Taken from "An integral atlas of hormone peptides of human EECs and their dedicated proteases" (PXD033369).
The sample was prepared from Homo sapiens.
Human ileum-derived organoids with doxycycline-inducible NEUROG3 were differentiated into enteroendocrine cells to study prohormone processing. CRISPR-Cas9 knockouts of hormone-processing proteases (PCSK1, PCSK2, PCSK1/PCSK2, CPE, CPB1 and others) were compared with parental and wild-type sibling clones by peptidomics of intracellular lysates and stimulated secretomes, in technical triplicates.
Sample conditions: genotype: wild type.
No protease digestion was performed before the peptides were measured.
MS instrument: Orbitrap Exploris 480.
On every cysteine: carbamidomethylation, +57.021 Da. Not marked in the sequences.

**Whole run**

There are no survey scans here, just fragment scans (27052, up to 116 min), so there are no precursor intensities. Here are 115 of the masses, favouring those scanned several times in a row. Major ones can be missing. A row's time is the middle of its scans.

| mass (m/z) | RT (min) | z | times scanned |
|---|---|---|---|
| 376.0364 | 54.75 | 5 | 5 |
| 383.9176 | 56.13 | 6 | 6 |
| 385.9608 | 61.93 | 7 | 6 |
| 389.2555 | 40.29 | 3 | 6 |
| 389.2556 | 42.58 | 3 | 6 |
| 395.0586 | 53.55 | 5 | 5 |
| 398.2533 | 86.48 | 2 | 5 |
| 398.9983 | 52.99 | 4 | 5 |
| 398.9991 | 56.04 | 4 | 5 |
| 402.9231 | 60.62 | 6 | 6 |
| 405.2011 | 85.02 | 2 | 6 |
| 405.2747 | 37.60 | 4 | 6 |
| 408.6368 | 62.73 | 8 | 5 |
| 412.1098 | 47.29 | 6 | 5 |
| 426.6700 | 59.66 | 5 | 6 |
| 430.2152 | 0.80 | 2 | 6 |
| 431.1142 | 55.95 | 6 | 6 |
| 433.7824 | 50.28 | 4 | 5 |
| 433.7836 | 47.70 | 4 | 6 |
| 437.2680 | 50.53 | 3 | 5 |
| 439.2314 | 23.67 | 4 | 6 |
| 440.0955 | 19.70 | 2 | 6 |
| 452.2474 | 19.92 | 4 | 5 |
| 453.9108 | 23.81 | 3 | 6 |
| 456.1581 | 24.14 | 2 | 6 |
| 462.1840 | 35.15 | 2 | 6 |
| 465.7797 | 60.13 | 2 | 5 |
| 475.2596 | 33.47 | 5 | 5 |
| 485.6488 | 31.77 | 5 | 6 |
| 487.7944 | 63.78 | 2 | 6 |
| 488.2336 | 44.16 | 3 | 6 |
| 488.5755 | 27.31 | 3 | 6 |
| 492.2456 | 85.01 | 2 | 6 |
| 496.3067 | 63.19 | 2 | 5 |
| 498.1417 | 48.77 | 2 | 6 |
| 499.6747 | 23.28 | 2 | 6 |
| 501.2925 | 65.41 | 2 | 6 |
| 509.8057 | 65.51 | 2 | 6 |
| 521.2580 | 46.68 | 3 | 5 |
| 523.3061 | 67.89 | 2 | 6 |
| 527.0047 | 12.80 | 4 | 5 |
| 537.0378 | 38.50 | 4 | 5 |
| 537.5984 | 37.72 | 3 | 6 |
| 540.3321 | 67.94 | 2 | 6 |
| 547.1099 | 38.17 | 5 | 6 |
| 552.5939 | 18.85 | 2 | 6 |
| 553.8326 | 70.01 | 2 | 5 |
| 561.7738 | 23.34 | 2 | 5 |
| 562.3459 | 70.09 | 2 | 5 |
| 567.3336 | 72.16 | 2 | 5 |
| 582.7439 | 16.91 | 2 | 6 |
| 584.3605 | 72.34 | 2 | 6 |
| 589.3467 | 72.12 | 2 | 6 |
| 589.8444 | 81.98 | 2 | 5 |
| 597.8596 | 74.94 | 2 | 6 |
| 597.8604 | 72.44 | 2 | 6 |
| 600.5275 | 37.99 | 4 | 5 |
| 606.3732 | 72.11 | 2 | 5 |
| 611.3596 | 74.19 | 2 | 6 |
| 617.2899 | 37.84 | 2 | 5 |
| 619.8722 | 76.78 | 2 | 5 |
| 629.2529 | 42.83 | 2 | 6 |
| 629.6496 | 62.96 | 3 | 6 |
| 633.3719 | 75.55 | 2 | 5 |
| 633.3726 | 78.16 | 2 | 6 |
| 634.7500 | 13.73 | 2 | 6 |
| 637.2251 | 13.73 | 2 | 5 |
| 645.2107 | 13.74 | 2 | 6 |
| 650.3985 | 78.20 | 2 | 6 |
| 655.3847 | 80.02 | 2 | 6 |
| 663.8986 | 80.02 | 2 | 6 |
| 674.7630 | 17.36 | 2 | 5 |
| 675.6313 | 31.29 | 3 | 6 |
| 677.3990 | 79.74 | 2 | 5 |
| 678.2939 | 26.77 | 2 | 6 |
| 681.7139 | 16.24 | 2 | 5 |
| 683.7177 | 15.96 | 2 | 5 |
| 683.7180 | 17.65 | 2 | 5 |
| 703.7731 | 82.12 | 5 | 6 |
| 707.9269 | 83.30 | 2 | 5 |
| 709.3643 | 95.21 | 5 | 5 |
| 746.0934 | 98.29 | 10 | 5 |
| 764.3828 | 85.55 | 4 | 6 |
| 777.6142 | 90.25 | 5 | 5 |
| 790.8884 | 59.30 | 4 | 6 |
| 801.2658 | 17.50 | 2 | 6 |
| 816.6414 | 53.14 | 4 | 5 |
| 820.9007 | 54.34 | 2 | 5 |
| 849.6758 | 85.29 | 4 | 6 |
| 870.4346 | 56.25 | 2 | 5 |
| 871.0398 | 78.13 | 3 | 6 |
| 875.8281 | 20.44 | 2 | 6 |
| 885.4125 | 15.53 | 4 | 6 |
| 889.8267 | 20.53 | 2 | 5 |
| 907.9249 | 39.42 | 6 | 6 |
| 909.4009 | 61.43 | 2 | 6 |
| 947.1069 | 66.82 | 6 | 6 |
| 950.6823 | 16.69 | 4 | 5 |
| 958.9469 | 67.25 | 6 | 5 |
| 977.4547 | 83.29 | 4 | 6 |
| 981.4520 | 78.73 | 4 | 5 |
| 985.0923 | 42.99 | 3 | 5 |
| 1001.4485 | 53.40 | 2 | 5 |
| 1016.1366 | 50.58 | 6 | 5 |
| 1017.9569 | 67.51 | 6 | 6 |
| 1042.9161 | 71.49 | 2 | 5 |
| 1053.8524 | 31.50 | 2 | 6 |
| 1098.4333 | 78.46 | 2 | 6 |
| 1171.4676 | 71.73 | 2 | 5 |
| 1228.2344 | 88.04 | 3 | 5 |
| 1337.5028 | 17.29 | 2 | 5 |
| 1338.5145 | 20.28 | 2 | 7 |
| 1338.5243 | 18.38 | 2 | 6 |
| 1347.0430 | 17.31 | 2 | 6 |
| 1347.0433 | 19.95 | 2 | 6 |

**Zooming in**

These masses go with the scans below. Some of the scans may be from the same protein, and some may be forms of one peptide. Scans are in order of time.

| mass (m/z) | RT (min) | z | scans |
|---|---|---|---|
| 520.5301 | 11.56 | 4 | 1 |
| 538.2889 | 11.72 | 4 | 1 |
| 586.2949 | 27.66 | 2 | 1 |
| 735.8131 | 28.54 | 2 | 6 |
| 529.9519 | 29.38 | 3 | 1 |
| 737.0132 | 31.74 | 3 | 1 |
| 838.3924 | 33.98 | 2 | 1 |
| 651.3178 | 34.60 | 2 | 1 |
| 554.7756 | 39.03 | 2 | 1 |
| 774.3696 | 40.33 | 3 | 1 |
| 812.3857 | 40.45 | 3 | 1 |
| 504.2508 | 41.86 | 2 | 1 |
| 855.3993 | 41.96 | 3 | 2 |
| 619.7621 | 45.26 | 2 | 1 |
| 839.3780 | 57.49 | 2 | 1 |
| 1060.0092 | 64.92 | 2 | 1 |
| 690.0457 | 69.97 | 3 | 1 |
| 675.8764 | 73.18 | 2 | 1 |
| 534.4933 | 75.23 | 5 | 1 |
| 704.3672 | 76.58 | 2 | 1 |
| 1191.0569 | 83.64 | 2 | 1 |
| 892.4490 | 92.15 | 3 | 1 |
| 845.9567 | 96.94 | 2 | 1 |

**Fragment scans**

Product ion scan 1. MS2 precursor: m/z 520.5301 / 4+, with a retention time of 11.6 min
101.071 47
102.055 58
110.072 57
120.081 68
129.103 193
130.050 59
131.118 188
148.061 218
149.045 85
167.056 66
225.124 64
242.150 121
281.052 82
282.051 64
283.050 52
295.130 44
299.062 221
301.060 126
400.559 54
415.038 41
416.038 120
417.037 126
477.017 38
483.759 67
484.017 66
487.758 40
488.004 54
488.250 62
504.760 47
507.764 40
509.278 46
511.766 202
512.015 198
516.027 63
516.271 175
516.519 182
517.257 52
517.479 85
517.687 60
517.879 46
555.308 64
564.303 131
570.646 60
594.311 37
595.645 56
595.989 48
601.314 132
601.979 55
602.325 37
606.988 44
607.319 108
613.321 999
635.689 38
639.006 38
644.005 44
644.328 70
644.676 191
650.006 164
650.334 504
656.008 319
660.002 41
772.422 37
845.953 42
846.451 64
First choice: LQGAKERAHQQKKHSGFE (fairly high)
Fragment assignments:
imm. Q 101.07
imm. E 102.06
imm. H 110.07
imm. F 120.08
y1-H2O 130.05
y1 148.06
b2-NH3 225.12
b2 242.15
y2 295.13
b9-NH3^2 487.76
parent-H2O^4 516.03
parent-NH3^4 516.27
parent-NH3^4 isotope 516.52
y15^3 594.31
y16^3 613.32
y17^3 656.01

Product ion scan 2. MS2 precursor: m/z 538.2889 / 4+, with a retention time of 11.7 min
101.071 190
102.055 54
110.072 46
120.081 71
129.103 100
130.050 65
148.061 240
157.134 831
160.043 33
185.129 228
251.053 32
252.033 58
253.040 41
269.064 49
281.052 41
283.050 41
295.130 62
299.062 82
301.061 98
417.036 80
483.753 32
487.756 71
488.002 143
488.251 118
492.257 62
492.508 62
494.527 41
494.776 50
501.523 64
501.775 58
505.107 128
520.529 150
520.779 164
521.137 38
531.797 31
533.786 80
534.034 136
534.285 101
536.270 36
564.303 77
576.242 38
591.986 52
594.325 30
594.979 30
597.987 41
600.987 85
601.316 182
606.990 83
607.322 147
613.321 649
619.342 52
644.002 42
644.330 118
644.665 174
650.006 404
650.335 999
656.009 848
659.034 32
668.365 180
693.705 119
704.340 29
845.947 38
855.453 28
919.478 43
Against scan 1, the neutral mass is about 71.04 Da heavier. Shared peaks include that scan's y1, y2, y16^3 and y17^3.
First choice: ALQGAKERAHQQKKHSGFE (high)
Fragment assignments:
imm. Q 101.07
imm. E 102.06
imm. H 110.07
imm. F 120.08
y1-H2O 130.05
y1 148.06
a2 157.13
b2 185.13
y2 295.13
y17^4 492.26
y17^4 isotope 492.51
y18^4 520.53
y18^4 isotope 520.78
b10^2 531.80
parent-H2O^4 533.79
parent-NH3^4 534.03
parent-NH3^4 isotope 534.29
y9-NH3^2 536.27
y5 576.24
y16^3 613.32
b17^3 619.34
y17^3 656.01
b18^3 668.37
y18^3 693.71
y6 704.34
y14^2 855.45
y16^2 919.48

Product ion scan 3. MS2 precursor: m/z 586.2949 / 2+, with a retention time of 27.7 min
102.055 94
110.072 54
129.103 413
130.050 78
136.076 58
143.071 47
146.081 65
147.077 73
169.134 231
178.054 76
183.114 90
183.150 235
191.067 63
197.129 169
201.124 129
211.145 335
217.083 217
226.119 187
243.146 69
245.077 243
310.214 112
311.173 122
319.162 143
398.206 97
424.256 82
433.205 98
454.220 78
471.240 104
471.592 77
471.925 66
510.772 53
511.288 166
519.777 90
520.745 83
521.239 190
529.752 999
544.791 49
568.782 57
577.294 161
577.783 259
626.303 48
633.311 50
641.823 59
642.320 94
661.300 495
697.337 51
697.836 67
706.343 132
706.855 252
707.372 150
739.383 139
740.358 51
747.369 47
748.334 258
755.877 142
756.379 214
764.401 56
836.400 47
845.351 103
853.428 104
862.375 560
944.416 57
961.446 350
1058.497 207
First choice: LPVNSPMNKGD (high)
Fragment assignments:
int PV-CO 169.13
a2 183.15
y2 191.07
int PV 197.13
b2 211.15
int NK 243.15
b3 310.21
int PVN 311.17
y3 319.16
int PVNS 398.21
b4 424.26
y4 433.21
int PMNK 471.24
b10-H2O^2 510.77
b5 511.29
b10^2 519.78
y10-H2O^2 520.75
y10-NH3^2 521.24
y10^2 529.75
parent-H2O^2 577.29
parent-NH3^2 577.78
int PVNSPM 626.30
y6 661.30
b7 739.38
y7 748.33
b8-NH3 836.40
y8-NH3 845.35
b8 853.43
y8 862.38
y9-NH3 944.42
y9 961.45
y10 1058.50

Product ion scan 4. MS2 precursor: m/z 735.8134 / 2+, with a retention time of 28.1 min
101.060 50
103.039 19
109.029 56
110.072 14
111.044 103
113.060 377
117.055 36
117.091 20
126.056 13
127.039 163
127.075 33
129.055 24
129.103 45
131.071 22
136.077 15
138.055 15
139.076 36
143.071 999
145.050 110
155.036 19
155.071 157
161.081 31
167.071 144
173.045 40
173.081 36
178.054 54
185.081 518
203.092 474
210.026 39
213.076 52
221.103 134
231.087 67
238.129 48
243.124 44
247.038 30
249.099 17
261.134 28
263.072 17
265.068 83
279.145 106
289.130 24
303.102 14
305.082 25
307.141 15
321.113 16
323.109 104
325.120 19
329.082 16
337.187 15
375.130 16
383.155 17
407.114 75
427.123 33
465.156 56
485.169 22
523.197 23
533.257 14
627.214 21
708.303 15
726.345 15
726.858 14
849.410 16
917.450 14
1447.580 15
First choice: unassigned

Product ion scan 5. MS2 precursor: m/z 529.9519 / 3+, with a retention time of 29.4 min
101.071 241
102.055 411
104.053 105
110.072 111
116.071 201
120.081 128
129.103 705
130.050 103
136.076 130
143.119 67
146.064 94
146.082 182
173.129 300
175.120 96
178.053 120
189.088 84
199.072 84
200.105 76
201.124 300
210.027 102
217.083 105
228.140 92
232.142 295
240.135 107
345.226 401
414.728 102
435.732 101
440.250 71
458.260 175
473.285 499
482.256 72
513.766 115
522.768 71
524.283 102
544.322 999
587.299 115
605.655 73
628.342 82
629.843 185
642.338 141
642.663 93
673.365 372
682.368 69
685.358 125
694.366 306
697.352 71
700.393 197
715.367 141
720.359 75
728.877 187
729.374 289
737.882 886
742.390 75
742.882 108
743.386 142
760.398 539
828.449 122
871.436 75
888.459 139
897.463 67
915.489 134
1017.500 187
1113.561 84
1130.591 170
First choice: LSEKLEQSEAQLGR (high)
Fragment assignments:
imm. Q 101.07
imm. E 102.06
a2 173.13
y1 175.12
int SE-CO 189.09
int SE-H2O 199.07
int AQ 200.11
b2 201.12
int SE 217.08
y2 232.14
y3 345.23
b7^2 414.73
y8-H2O^2 435.73
b4-H2O 440.25
b4 458.26
y4 473.29
b9-H2O^2 513.77
b9^2 522.77
y5 544.32
y11^2 629.84
y6 673.37
y12-H2O^2 685.36
y12^2 694.37
b6 700.39
y13-H2O^2 728.88
y13-NH3^2 729.37
y13^2 737.88
y7-H2O 742.39
y7 760.40
b7 828.45
y8-NH3 871.44
y8 888.46
b8-H2O 897.46
b8 915.49
y9 1017.50
y10-NH3 1113.56
y10 1130.59

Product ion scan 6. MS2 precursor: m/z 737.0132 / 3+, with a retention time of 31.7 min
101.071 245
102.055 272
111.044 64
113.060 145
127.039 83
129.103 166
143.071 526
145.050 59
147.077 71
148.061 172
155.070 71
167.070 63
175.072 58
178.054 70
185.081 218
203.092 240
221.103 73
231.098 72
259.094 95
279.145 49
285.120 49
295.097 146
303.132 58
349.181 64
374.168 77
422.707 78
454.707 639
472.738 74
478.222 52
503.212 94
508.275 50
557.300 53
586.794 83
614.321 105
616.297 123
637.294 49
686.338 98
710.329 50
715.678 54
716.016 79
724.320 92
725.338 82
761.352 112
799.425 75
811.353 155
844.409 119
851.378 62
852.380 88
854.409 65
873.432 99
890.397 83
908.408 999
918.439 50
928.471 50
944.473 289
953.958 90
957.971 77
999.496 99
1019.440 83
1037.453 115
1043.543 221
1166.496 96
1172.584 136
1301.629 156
First choice: SSQAELKEAVEEPSSKDVM(ox)E (high)
Fragment assignments:
imm. Q 101.07
imm. E 102.06
a2 147.08
y1 148.06
b2 175.07
y2-CH4SO 231.10
int EE 259.09
b3-H2O 285.12
y2 295.10
b3 303.13
b4 374.17
y8-CH4SO^2 422.71
y8^2 454.71
b9^2 472.74
b5 503.21
b11^2 586.79
int PSSKDV 614.32
b6 616.30
y5 637.29
parent-CH4SO^3 715.68
parent-CH4SO^3 isotope 716.02
y6 724.32
y7 811.35
y8-CH4SO 844.41
b8 873.43
y8-H2O 890.40
y8 908.41
y16^2 918.44
b9 944.47
y17^2 953.96
b18^2 957.97
y9-H2O 1019.44
y9 1037.45
b10 1043.54
y10 1166.50
b11 1172.58
b12 1301.63

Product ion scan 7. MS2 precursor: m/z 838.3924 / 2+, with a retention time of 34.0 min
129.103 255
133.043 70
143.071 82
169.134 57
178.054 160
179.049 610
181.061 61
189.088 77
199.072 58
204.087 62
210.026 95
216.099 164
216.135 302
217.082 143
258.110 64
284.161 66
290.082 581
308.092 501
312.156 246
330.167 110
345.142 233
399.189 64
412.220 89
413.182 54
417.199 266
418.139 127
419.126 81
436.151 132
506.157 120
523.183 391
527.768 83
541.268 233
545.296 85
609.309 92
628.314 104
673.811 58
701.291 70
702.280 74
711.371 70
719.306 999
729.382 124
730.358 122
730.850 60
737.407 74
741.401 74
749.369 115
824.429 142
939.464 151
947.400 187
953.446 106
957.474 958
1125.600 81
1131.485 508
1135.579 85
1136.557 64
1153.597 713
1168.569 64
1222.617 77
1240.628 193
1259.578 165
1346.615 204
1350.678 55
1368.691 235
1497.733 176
First choice: DTLSKPSPMPVSQEC (high)
Fragment assignments:
imm. C(cam) 133.04
y1 179.05
a2 189.09
b2-H2O 199.07
int SQ 216.10
int SK 216.14
b2 217.08
int QE 258.11
int PVS 284.16
y2-H2O 290.08
y2 308.09
b3-H2O 312.16
b3 330.17
int SQE 345.14
b4-H2O 399.19
int PVSQ 412.22
b4 417.20
y3-H2O 418.14
y3-NH3 419.13
y3 436.15
y4-NH3 506.16
y4 523.18
b10^2 527.77
int PVSQE 541.27
b5 545.30
int PSPMPV 609.31
y12^2 673.81
y6-H2O 701.29
y6-NH3 702.28
b7-H2O 711.37
y6 719.31
b7 729.38
y13^2 730.36
b14^2 749.37
b9-H2O 939.46
y8 947.40
b9 957.47
a11 1125.60
y10 1131.49
b11-H2O 1135.58
b11 1153.60
b12-H2O 1222.62
b12 1240.63
y11 1259.58
y12 1346.62
b13-H2O 1350.68
b13 1368.69
b14 1497.73

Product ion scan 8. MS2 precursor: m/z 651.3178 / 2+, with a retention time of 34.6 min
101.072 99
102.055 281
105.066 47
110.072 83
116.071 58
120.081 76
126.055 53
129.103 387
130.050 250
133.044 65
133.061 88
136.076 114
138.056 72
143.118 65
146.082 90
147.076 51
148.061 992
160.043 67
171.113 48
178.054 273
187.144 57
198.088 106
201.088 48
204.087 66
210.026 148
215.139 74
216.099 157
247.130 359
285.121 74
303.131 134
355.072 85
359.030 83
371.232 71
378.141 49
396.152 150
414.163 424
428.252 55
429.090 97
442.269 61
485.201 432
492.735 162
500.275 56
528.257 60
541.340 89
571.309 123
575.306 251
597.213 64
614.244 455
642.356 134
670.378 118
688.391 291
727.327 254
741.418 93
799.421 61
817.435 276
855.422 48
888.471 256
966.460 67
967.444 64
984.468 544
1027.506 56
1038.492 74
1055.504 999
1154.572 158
First choice: (pyro)-QSSQAELKEAVE (high)
Fragment assignments:
imm. Q 101.07
imm. E 102.06
y1-H2O 130.05
int AV-CO 143.12
y1 148.06
int AV 171.11
int SQ-H2O 198.09
int AE 201.09
int SQ 216.10
y2 247.13
int SSQ-H2O 285.12
int SSQ 303.13
int ELK 371.23
b4-H2O 396.15
b4 414.16
int KEAV 428.25
int AELK 442.27
b5 485.20
b9^2 492.74
int ELKE 500.28
b10^2 528.26
y5 575.31
b6-NH3 597.21
b6 614.24
y6-H2O 670.38
y6 688.39
b7 727.33
y7-H2O 799.42
y7 817.44
b8 855.42
y8 888.47
b9-H2O 966.46
b9-NH3 967.44
b9 984.47
a10 1027.51
b10 1055.50
b11 1154.57

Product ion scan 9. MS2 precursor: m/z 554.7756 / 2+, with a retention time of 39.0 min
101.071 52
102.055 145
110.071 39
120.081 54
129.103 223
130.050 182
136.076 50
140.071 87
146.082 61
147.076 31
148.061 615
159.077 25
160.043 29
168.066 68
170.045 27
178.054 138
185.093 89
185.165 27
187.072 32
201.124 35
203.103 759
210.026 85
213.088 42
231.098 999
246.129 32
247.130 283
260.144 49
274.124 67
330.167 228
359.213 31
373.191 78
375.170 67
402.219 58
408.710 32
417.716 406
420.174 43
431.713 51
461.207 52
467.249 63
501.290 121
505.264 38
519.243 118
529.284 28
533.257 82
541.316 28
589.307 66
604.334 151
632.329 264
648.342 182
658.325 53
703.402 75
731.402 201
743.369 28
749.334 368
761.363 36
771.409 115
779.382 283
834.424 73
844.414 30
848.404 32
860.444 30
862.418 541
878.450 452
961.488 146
First choice: TEVMKCIVE (high)
Fragment assignments:
imm. E 102.06
y1-H2O 130.05
y1 148.06
a2 203.10
b2-H2O 213.09
b2 231.10
int CI-CO 246.13
y2 247.13
int MK 260.14
int CI 274.12
b3 330.17
int VMK 359.21
int CIV 373.19
b6^2 375.17
int KCI 402.22
int MKC 420.17
b7^2 431.71
b4 461.21
int KCIV 501.29
int VMKC 519.24
int MKCI 533.26
b5 589.31
y5 648.34
b6 749.33
y6 779.38
a7 834.42
b7-H2O 844.41
y7-H2O 860.44
b7 862.42
y7 878.45
b8 961.49

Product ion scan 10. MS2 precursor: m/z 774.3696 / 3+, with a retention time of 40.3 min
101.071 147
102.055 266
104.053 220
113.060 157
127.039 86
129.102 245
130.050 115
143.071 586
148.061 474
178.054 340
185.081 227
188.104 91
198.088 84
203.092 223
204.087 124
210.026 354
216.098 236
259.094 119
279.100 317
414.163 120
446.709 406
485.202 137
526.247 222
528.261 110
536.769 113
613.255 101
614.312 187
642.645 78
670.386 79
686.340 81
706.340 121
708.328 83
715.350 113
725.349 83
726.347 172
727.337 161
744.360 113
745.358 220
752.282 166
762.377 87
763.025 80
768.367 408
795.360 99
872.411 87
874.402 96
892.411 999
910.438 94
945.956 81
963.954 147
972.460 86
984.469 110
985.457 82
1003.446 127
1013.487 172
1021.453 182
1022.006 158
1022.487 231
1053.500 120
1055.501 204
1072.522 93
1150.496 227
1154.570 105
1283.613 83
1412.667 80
First choice: QSSQAELKEAVEEPSSKDVME (high)
Fragment assignments:
a1 101.07
imm. E 102.06
imm. M 104.05
y1-H2O 130.05
y1 148.06
a2 188.10
b2-H2O 198.09
b2 216.10
int EE 259.09
y2 279.10
b4-NH3 414.16
y8^2 446.71
b5-NH3 485.20
b10-NH3^2 528.26
b10^2 536.77
b6-H2O 613.26
int PSSKDV 614.31
b13-H2O^2 706.34
y6 708.33
b13^2 715.35
b7-H2O 726.35
b7 744.36
parent-H2O^3 768.37
y7 795.36
y8-H2O 874.40
y8 892.41
y16^2 910.44
y17^2 945.96
b18-NH3^2 963.95
b18^2 972.46
b9-NH3 984.47
y9-H2O 1003.45
b19-NH3^2 1013.49
y9 1021.45
b19^2 1022.01
y19^2 1053.50
b10-NH3 1055.50
b10 1072.52
y10 1150.50
b11-NH3 1154.57
b12-NH3 1283.61
b13-NH3 1412.67

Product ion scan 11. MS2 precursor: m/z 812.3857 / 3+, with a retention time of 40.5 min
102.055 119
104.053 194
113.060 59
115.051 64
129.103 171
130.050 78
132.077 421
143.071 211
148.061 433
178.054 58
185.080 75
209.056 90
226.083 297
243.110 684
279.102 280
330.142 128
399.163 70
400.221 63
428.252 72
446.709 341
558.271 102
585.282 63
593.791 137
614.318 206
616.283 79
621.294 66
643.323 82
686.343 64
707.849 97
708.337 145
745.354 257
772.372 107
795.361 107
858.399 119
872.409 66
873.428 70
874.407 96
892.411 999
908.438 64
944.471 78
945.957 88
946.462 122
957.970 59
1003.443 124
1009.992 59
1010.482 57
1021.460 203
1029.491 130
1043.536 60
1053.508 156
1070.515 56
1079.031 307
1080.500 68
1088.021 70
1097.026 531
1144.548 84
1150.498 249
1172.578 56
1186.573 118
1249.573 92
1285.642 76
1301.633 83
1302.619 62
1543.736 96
Against scan 10, the neutral mass is about 114.05 Da heavier. Shared peaks include that scan's y2, y7, y8, y8^2, y9, y10, y17^2 and y19^2. Moved by the same mass, divided by the ion's charge: scan 10's b2 to 330.14 (b3 here), b7 to 858.40 (b8 here), b10 to 1186.57 (b11 here), b10^2 to 593.79 (b11^2 here), b13^2 to 772.37 (b14^2 here).
First choice: NQSSQAELKEAVEEPSSKDVME (high)
Fragment assignments:
imm. E 102.06
imm. M 104.05
y1-H2O 130.05
y1 148.06
b2-NH3 226.08
b2 243.11
y2 279.10
b3 330.14
b4-H2O 399.16
int PSSK 400.22
int KEAV 428.25
y8^2 446.71
b10^2 558.27
b11-NH3^2 585.28
b11^2 593.79
int PSSKDV 614.32
y11-H2O^2 616.28
y5 621.29
b12^2 643.32
b13^2 707.85
b14^2 772.37
y7 795.36
b8 858.40
y8-H2O 874.41
y8 892.41
y17^2 945.96
y17^2 isotope 946.46
y9-H2O 1003.44
y18^2 1009.99
y9 1021.46
b19^2 1029.49
y19^2 1053.51
b20-NH3^2 1070.52
b20^2 1079.03
y20-H2O^2 1088.02
y20^2 1097.03
b21^2 1144.55
y10 1150.50
b11 1186.57
y11 1249.57
b12 1285.64
b14 1543.74

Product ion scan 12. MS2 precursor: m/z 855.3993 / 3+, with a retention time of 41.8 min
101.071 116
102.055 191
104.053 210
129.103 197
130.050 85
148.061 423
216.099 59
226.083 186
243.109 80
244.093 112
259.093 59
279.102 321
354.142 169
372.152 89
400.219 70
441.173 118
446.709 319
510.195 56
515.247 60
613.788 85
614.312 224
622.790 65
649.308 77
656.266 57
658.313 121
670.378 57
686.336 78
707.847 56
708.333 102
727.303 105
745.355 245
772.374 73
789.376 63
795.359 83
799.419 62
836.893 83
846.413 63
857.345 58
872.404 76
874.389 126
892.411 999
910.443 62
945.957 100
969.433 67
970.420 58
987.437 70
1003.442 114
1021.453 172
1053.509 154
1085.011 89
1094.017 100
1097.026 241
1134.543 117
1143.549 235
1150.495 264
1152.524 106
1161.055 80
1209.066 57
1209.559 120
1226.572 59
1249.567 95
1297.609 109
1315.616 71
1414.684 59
Relative to scan 11, the neutral mass is about 129.04 Da heavier. Shared peaks include scan 11's y8, y8^2, y9, y10, y11, y17^2, y19^2 and y20^2. Shifted by that mass, divided by the ion's charge: that scan's b2 to 372.15 (b3 here), b8 to 987.44 (b9 here), b10^2 to 622.79 (b11^2 here), b11 to 1315.62 (b12 here), b11^2 to 658.31 (b12^2 here).
First choice: ENQSSQAELKEAVEEPSSKDVME (high)
Fragment assignments:
imm. Q 101.07
a1 102.06
imm. M 104.05
y1-H2O 130.05
y1 148.06
a2 216.10
b2-H2O 226.08
int NQ 243.11
b2 244.09
int EE 259.09
y2 279.10
b3-H2O 354.14
b3 372.15
int PSSK 400.22
b4-H2O 441.17
y8^2 446.71
int PSSKD 515.25
b11-H2O^2 613.79
b11^2 622.79
b12-H2O^2 649.31
b6-H2O 656.27
b12^2 658.31
b13^2 707.85
y6 708.33
b7-H2O 727.30
b14^2 772.37
y14^2 789.38
y7 795.36
b15^2 836.89
y8-H2O 874.39
y8 892.41
y16^2 910.44
y17^2 945.96
b9-H2O 969.43
b9-NH3 970.42
b9 987.44
y9-H2O 1003.44
y9 1021.45
y19^2 1053.51
b20-H2O^2 1085.01
b20^2 1094.02
y20^2 1097.03
b21-H2O^2 1134.54
b21^2 1143.55
y10 1150.50
y21-NH3^2 1152.52
y21^2 1161.06
b22^2 1209.07
y22-NH3^2 1209.56
b11-H2O 1226.57
y11 1249.57
b12-H2O 1297.61
b12 1315.62
b13 1414.68

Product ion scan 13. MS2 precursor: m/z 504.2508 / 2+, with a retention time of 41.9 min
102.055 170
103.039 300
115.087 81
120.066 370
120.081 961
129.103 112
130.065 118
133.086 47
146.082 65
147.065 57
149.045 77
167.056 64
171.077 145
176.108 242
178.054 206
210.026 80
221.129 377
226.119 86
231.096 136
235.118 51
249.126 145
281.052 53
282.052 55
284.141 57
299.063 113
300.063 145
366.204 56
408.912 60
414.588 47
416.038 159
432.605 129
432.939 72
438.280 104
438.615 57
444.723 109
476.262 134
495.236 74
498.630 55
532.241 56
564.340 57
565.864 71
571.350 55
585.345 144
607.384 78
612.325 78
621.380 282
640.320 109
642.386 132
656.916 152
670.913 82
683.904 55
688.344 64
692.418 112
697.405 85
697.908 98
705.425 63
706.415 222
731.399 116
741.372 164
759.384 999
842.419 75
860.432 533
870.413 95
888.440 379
First choice: FTARPWET (high)
Fragment assignments:
y1-H2O 102.06
y1 120.07
imm. F 120.08
a2 221.13
y2-H2O 231.10
b2 249.13
int PW 284.14
b7^2 444.72
b4 476.26
y4 532.24
y5 688.34
y7-H2O 842.42
y7 860.43
b7 888.44

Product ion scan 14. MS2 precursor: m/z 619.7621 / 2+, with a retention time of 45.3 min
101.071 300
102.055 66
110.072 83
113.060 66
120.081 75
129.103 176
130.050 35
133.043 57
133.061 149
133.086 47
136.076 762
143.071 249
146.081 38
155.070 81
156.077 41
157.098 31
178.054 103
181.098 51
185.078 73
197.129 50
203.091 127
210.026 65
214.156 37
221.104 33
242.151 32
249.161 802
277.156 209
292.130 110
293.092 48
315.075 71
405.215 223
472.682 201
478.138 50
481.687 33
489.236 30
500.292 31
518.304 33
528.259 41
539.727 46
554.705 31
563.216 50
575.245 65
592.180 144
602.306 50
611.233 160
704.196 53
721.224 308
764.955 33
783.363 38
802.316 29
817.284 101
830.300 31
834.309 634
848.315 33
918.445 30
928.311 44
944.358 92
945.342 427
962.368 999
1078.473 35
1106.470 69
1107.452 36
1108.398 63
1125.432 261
First choice: LYQNEVEDDD-(amid) (fairly high)
Fragment assignments:
imm. Q 101.07
imm. E 102.06
y1 133.06
imm. Y 136.08
a2 249.16
b2 277.16
int YQ 292.13
b3 405.22
y7-NH3 817.28
y7 834.31
y8-H2O 944.36
y8-NH3 945.34
y8 962.37
a9 1078.47
b9 1106.47
y9-NH3 1108.40
y9 1125.43

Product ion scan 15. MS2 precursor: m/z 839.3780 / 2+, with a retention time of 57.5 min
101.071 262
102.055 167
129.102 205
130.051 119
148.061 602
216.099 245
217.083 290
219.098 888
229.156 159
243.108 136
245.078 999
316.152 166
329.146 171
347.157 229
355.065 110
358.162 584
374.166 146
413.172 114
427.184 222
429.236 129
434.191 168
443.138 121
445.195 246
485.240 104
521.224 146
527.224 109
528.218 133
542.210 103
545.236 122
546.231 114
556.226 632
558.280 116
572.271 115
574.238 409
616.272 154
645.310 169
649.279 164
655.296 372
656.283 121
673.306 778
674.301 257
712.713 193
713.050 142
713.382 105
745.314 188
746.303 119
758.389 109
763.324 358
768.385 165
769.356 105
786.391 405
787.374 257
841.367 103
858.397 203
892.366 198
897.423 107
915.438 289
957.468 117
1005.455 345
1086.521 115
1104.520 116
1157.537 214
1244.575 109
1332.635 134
First choice: DELSEVLENQSSQAE (high)
Fragment assignments:
imm. Q 101.07
imm. E 102.06
y1-H2O 130.05
y1 148.06
int QS 216.10
a2 217.08
y2 219.10
int NQ 243.11
b2 245.08
int SEV 316.15
y3-H2O 329.15
y3 347.16
b3 358.16
int SSQA 374.17
b4-H2O 427.18
int LSEV 429.24
y4 434.19
b4 445.20
int LENQ 485.24
y5 521.22
b5-H2O 556.23
b5 574.24
a6 645.31
y6 649.28
b6-H2O 655.30
b6 673.31
y7-H2O 745.31
y7-NH3 746.30
y7 763.32
b7-H2O 768.39
b7 786.39
y8 892.37
b8-H2O 897.42
b8 915.44
y9 1005.46
y10 1104.52
b10 1157.54
b11 1244.58

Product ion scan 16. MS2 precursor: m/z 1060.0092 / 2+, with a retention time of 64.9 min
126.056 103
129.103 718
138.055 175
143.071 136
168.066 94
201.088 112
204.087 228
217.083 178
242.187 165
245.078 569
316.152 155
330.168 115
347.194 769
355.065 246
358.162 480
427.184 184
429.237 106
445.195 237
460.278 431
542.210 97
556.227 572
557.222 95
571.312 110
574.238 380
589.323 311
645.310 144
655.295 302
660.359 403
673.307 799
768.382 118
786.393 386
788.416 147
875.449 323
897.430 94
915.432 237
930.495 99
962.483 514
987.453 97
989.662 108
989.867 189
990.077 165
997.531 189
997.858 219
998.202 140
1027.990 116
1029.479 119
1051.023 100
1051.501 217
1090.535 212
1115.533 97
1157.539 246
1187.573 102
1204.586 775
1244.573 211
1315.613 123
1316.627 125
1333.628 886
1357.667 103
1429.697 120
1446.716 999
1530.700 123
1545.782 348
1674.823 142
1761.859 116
Relative to scan 15, this peptide measures about 441.26 Da heavier. The peaks in common include scan 15's b3, b4, b5, b6, b7, b8, b10 and b11. Moved by the same mass: scan 15's y1 to 589.32 (y5 here), y2 to 660.36 (y6 here), y3 to 788.42 (y7 here), y4 to 875.45 (y8 here), y5 to 962.48 (y9 here).
First choice: DELSEVLENQSSQAELKEA (high)
Fragment assignments:
y2-H2O 201.09
a2 217.08
int LK 242.19
b2 245.08
int SEV 316.15
a3 330.17
y3 347.19
b3 358.16
b4-H2O 427.18
int LSEV 429.24
b4 445.20
y4 460.28
b5-H2O 556.23
y5-H2O 571.31
b5 574.24
y5 589.32
a6 645.31
b6-H2O 655.30
y6 660.36
b6 673.31
b7-H2O 768.38
b7 786.39
y7 788.42
y8 875.45
b8-H2O 897.43
b8 915.43
y9 962.48
b9 1029.48
parent-NH3^2 1051.50
y10 1090.54
b10 1157.54
y11 1204.59
b11 1244.57
y12-H2O 1315.61
y12 1333.63
y13-NH3 1429.70
y13 1446.72
b14 1530.70
y14 1545.78
y15 1674.82
y16 1761.86

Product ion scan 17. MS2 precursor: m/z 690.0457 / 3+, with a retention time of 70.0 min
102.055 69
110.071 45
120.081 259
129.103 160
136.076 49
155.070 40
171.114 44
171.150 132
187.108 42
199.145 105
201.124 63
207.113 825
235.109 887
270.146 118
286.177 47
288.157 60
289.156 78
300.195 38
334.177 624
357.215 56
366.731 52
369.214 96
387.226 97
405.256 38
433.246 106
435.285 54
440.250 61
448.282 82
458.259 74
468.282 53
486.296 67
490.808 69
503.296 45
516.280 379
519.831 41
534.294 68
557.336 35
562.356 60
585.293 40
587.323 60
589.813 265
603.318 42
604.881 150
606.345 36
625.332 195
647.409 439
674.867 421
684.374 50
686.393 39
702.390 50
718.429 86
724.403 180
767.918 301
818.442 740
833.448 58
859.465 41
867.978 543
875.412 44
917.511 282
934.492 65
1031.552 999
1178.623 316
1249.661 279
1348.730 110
First choice: SFVVTSVVAFPTDSKTVQR (high)
Fragment assignments:
imm. F 120.08
int VA 171.11
int VV-CO 171.15
int SV 187.11
int VV 199.15
int VT 201.12
a2 207.11
b2 235.11
int VTS-H2O 270.15
int SVV 286.18
int VTS 288.16
int VVT 300.20
b3 334.18
int SVVA 357.22
int VVTS 387.23
b4 433.25
y4 503.30
y9^2 516.28
b5 534.29
y10^2 589.81
b6-H2O 603.32
y11^2 625.33
y12^2 674.87
parent-NH3^3 684.37
b7-H2O 702.39
y6 718.43
y13^2 724.40
y14^2 767.92
y15^2 818.44
y7 833.45
y16-NH3^2 859.47
y16^2 867.98
y17^2 917.51
y8 934.49
y9 1031.55
y10 1178.62
y11 1249.66
y12 1348.73

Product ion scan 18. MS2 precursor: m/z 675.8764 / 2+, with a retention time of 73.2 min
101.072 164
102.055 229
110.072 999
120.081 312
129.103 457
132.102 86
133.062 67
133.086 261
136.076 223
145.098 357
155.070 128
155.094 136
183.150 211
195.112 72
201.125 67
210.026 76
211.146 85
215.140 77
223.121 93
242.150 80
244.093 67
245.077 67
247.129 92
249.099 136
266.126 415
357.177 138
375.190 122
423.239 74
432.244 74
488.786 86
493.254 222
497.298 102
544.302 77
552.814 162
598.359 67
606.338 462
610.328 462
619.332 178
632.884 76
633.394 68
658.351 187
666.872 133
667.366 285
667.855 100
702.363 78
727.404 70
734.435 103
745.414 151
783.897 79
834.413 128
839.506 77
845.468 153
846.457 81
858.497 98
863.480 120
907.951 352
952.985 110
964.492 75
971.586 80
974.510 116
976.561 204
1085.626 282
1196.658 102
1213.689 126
First choice: HQNLLKELQDL (high)
Fragment assignments:
imm. Q 101.07
imm. E 102.06
imm. H 110.07
y1 132.10
int LQ 242.15
int QD 244.09
y2 247.13
b2-NH3 249.10
b2 266.13
y3-H2O 357.18
y3 375.19
b7-H2O^2 423.24
b7^2 432.24
b8^2 488.79
b4 493.25
b9-NH3^2 544.30
b9^2 552.81
b5 606.34
b10^2 610.33
parent-H2O^2 666.87
parent-NH3^2 667.37
y6-H2O 727.40
b6 734.44
y6 745.41
b7-H2O 845.47
b7-NH3 846.46
y7 858.50
b7 863.48
y8 971.59
b8 976.56
y9 1085.63
y10-NH3 1196.66
y10 1213.69

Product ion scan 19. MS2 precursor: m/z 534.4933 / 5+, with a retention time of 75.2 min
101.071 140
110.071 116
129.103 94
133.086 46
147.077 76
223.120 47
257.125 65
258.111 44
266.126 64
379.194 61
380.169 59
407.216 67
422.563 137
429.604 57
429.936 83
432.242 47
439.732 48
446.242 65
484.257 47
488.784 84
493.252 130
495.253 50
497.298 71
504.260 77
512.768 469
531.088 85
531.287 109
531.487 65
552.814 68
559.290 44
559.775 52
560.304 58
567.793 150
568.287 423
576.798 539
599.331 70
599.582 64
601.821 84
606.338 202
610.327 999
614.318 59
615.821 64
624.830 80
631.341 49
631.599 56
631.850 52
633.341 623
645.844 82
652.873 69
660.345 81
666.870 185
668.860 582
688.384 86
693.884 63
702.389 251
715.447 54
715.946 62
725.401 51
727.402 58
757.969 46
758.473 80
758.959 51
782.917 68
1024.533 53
Against scan 18, this peptide measures about 1317.69 Da heavier. Recurring here: that scan's b2, b4, b5, b7^2, b8^2, b9^2 and b10^2.
First choice: HQNLLKELQDLALQGAKERAHQQ (high)
Fragment assignments:
imm. Q 101.07
imm. H 110.07
y1 147.08
y2-H2O 257.13
y2-NH3 258.11
b2 266.13
b3 380.17
y11^3 422.56
b7^2 432.24
y7-H2O^2 439.73
y12^3 446.24
y8^2 484.26
b8^2 488.78
b4 493.25
y9-NH3^2 504.26
y9^2 512.77
parent-NH3^5 531.09
parent-NH3^5 isotope 531.29
parent-NH3^5 2nd isotope 531.49
b9^2 552.81
y10-H2O^2 567.79
y10-NH3^2 568.29
y10^2 576.80
b5 606.34
b10^2 610.33
y11-NH3^2 624.83
y11^2 633.34
y12-NH3^2 660.35
b11^2 666.87
y12^2 668.86
b12^2 702.39
y13^2 725.40
y14^2 782.92
y9 1024.53

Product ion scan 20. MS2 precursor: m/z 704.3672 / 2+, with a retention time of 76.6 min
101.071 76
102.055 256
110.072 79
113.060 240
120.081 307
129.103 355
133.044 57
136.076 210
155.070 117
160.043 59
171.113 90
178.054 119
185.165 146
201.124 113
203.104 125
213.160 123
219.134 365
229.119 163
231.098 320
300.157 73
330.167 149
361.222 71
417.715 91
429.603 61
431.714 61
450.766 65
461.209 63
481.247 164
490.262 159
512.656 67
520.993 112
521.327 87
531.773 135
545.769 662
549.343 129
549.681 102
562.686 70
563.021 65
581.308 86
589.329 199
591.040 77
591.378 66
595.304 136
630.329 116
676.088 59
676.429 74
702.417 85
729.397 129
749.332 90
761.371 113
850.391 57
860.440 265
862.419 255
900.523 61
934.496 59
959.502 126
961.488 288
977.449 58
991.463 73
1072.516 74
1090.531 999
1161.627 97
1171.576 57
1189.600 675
Against scan 9, the neutral mass is about 299.18 Da heavier. The peaks in common include that scan's b2, b3, b4, b6, b7, b7^2 and b8.
First choice: TEVMKCIVEVIS (high)
Fragment assignments:
imm. E 102.06
imm. C(cam) 133.04
int IV-CO 185.17
y2-H2O 201.12
a2 203.10
int IV 213.16
y2 219.13
int EV 229.12
b2 231.10
b3 330.17
b7^2 431.71
b4 461.21
b8^2 481.25
b9^2 545.77
b10^2 595.30
b6 749.33
b7 862.42
b8 961.49
b9-H2O 1072.52
b9 1090.53
b10 1189.60

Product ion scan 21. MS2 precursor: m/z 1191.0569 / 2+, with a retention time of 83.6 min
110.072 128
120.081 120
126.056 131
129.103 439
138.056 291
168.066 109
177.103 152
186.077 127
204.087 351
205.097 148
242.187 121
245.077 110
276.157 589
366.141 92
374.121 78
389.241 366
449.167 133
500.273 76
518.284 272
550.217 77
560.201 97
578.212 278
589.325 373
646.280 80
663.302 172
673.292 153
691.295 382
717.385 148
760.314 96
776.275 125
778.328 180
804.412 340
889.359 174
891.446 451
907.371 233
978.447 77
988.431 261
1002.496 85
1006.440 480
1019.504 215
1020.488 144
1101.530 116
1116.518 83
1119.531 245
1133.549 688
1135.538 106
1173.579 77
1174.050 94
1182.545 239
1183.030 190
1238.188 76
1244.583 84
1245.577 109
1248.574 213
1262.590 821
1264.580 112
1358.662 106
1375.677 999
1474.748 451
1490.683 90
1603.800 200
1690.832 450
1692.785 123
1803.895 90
First choice: GFEDELSEVLENQSSQAELKE (high)
Fragment assignments:
imm. F 120.08
a2 177.10
b2 205.10
int LK 242.19
int ED 245.08
y2 276.16
int EDE 374.12
y3 389.24
b4 449.17
y4-H2O 500.27
y4 518.28
a5 550.22
b5-H2O 560.20
b5 578.21
y5 589.33
a6 663.30
b6-H2O 673.29
b6 691.30
y6 717.39
b7-H2O 760.31
b7 778.33
y7 804.41
b8-H2O 889.36
y8 891.45
b8 907.37
a9 978.45
b9-H2O 988.43
b9 1006.44
y9 1019.50
y10-NH3 1116.52
b10 1119.53
y10 1133.55
parent-NH3^2 1182.55
y11-H2O 1244.58
y11-H2O isotope 1245.58
b11 1248.57
y11 1262.59
y12 1375.68
y13 1474.75
b13 1490.68
y14 1603.80
y15 1690.83
y16 1803.90

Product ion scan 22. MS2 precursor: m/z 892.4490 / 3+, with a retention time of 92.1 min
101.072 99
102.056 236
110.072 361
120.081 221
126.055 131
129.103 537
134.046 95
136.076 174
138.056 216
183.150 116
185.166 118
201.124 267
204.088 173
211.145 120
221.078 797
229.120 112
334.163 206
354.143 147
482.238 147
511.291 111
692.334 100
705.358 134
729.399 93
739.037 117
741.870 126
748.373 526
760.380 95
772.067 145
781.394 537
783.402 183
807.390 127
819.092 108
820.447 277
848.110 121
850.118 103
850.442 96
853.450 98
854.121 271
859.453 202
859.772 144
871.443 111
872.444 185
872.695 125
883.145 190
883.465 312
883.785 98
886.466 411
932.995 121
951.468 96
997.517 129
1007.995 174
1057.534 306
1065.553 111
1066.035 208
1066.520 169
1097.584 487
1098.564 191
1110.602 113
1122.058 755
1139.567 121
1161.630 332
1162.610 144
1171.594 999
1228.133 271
First choice: LPVNSPMNKGDTEVMKCIVEVISD (high)
Fragment assignments:
imm. E 102.06
y1 134.05
a2 183.15
b2 211.15
y2 221.08
y3 334.16
b5 511.29
b13^2 692.33
b14^2 741.87
b15^2 807.39
b16^2 871.44
b18^2 1008.00
b19^2 1057.53
b20^2 1122.06
b21^2 1171.59
b22^2 1228.13

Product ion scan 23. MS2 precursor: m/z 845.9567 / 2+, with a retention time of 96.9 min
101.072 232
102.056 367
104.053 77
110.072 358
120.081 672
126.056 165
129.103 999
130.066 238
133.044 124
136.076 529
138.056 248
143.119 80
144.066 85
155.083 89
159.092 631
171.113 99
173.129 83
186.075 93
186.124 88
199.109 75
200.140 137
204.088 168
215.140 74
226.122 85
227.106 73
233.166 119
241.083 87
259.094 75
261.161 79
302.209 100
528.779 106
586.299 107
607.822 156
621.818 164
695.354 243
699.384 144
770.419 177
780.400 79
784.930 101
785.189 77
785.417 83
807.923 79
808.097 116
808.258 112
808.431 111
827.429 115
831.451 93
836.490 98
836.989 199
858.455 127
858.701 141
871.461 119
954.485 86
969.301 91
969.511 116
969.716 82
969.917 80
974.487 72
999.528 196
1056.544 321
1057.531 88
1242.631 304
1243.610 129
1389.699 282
First choice: SRQVDIATQGWFIGL (high)
Fragment assignments:
imm. Q 101.07
imm. F 120.08
imm. W 159.09
y2-H2O 171.11
y3 302.21
b10^2 528.78
b5 586.30
b11^2 621.82
b12^2 695.35
b6 699.38
b7 770.42
b14^2 780.40
b8 871.46
b9 999.53
b10 1056.54
b11 1242.63
b12 1389.70

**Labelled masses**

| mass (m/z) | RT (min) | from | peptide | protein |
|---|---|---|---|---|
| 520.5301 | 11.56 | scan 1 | LQGAKERAHQQKKHSGFE | CHGA |
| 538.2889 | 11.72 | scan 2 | ALQGAKERAHQQKKHSGFE | CHGA |
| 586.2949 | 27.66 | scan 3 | LPVNSPMNKGD | CHGA |
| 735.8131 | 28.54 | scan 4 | unknown | - |
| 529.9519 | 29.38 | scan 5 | LSEKLEQSEAQLGR | COPS5 |
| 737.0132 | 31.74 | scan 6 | SSQAELKEAVEEPSSKDVM(ox)E | CHGA |
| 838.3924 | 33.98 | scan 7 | DTLSKPSPMPVSQEC | CHGA |
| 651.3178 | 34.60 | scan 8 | (pyro)-QSSQAELKEAVE | CHGA |
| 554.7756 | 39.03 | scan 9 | TEVMKCIVE | CHGA |
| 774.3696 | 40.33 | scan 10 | QSSQAELKEAVEEPSSKDVME | CHGA |
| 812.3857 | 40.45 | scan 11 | NQSSQAELKEAVEEPSSKDVME | CHGA |
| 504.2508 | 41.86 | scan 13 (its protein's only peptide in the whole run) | FTARPWET | NDUFS1 (rests on one peptide) |
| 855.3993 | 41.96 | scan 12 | ENQSSQAELKEAVEEPSSKDVME | CHGA |
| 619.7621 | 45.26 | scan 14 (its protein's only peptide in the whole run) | LYQNEVEDDD-(amid) | STOX1 (rests on one peptide) |
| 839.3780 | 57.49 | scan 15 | DELSEVLENQSSQAE | CHGA |
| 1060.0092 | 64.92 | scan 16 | DELSEVLENQSSQAELKEA | CHGA |
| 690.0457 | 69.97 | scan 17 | SFVVTSVVAFPTDSKTVQR | ST14 |
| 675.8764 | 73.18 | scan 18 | HQNLLKELQDL | CHGA |
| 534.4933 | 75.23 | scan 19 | HQNLLKELQDLALQGAKERAHQQ | CHGA |
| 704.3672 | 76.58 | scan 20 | TEVMKCIVEVIS | CHGA |
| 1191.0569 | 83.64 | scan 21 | GFEDELSEVLENQSSQAELKE | CHGA |
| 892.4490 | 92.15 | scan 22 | LPVNSPMNKGDTEVMKCIVEVISD | CHGA |
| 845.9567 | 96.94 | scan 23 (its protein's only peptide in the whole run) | SRQVDIATQGWFIGL | NRCAM (rests on one peptide) |

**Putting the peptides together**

- Scans 1, 2, 3, 6, 7, 8, 9, 10, 11, 12, 15, 16, 18, 19, 20, 21 and 22: 17 peptides of Chromogranin-A (CHGA, P10645). These scans cover residues 19-56 and 72-131 of its 457 residues.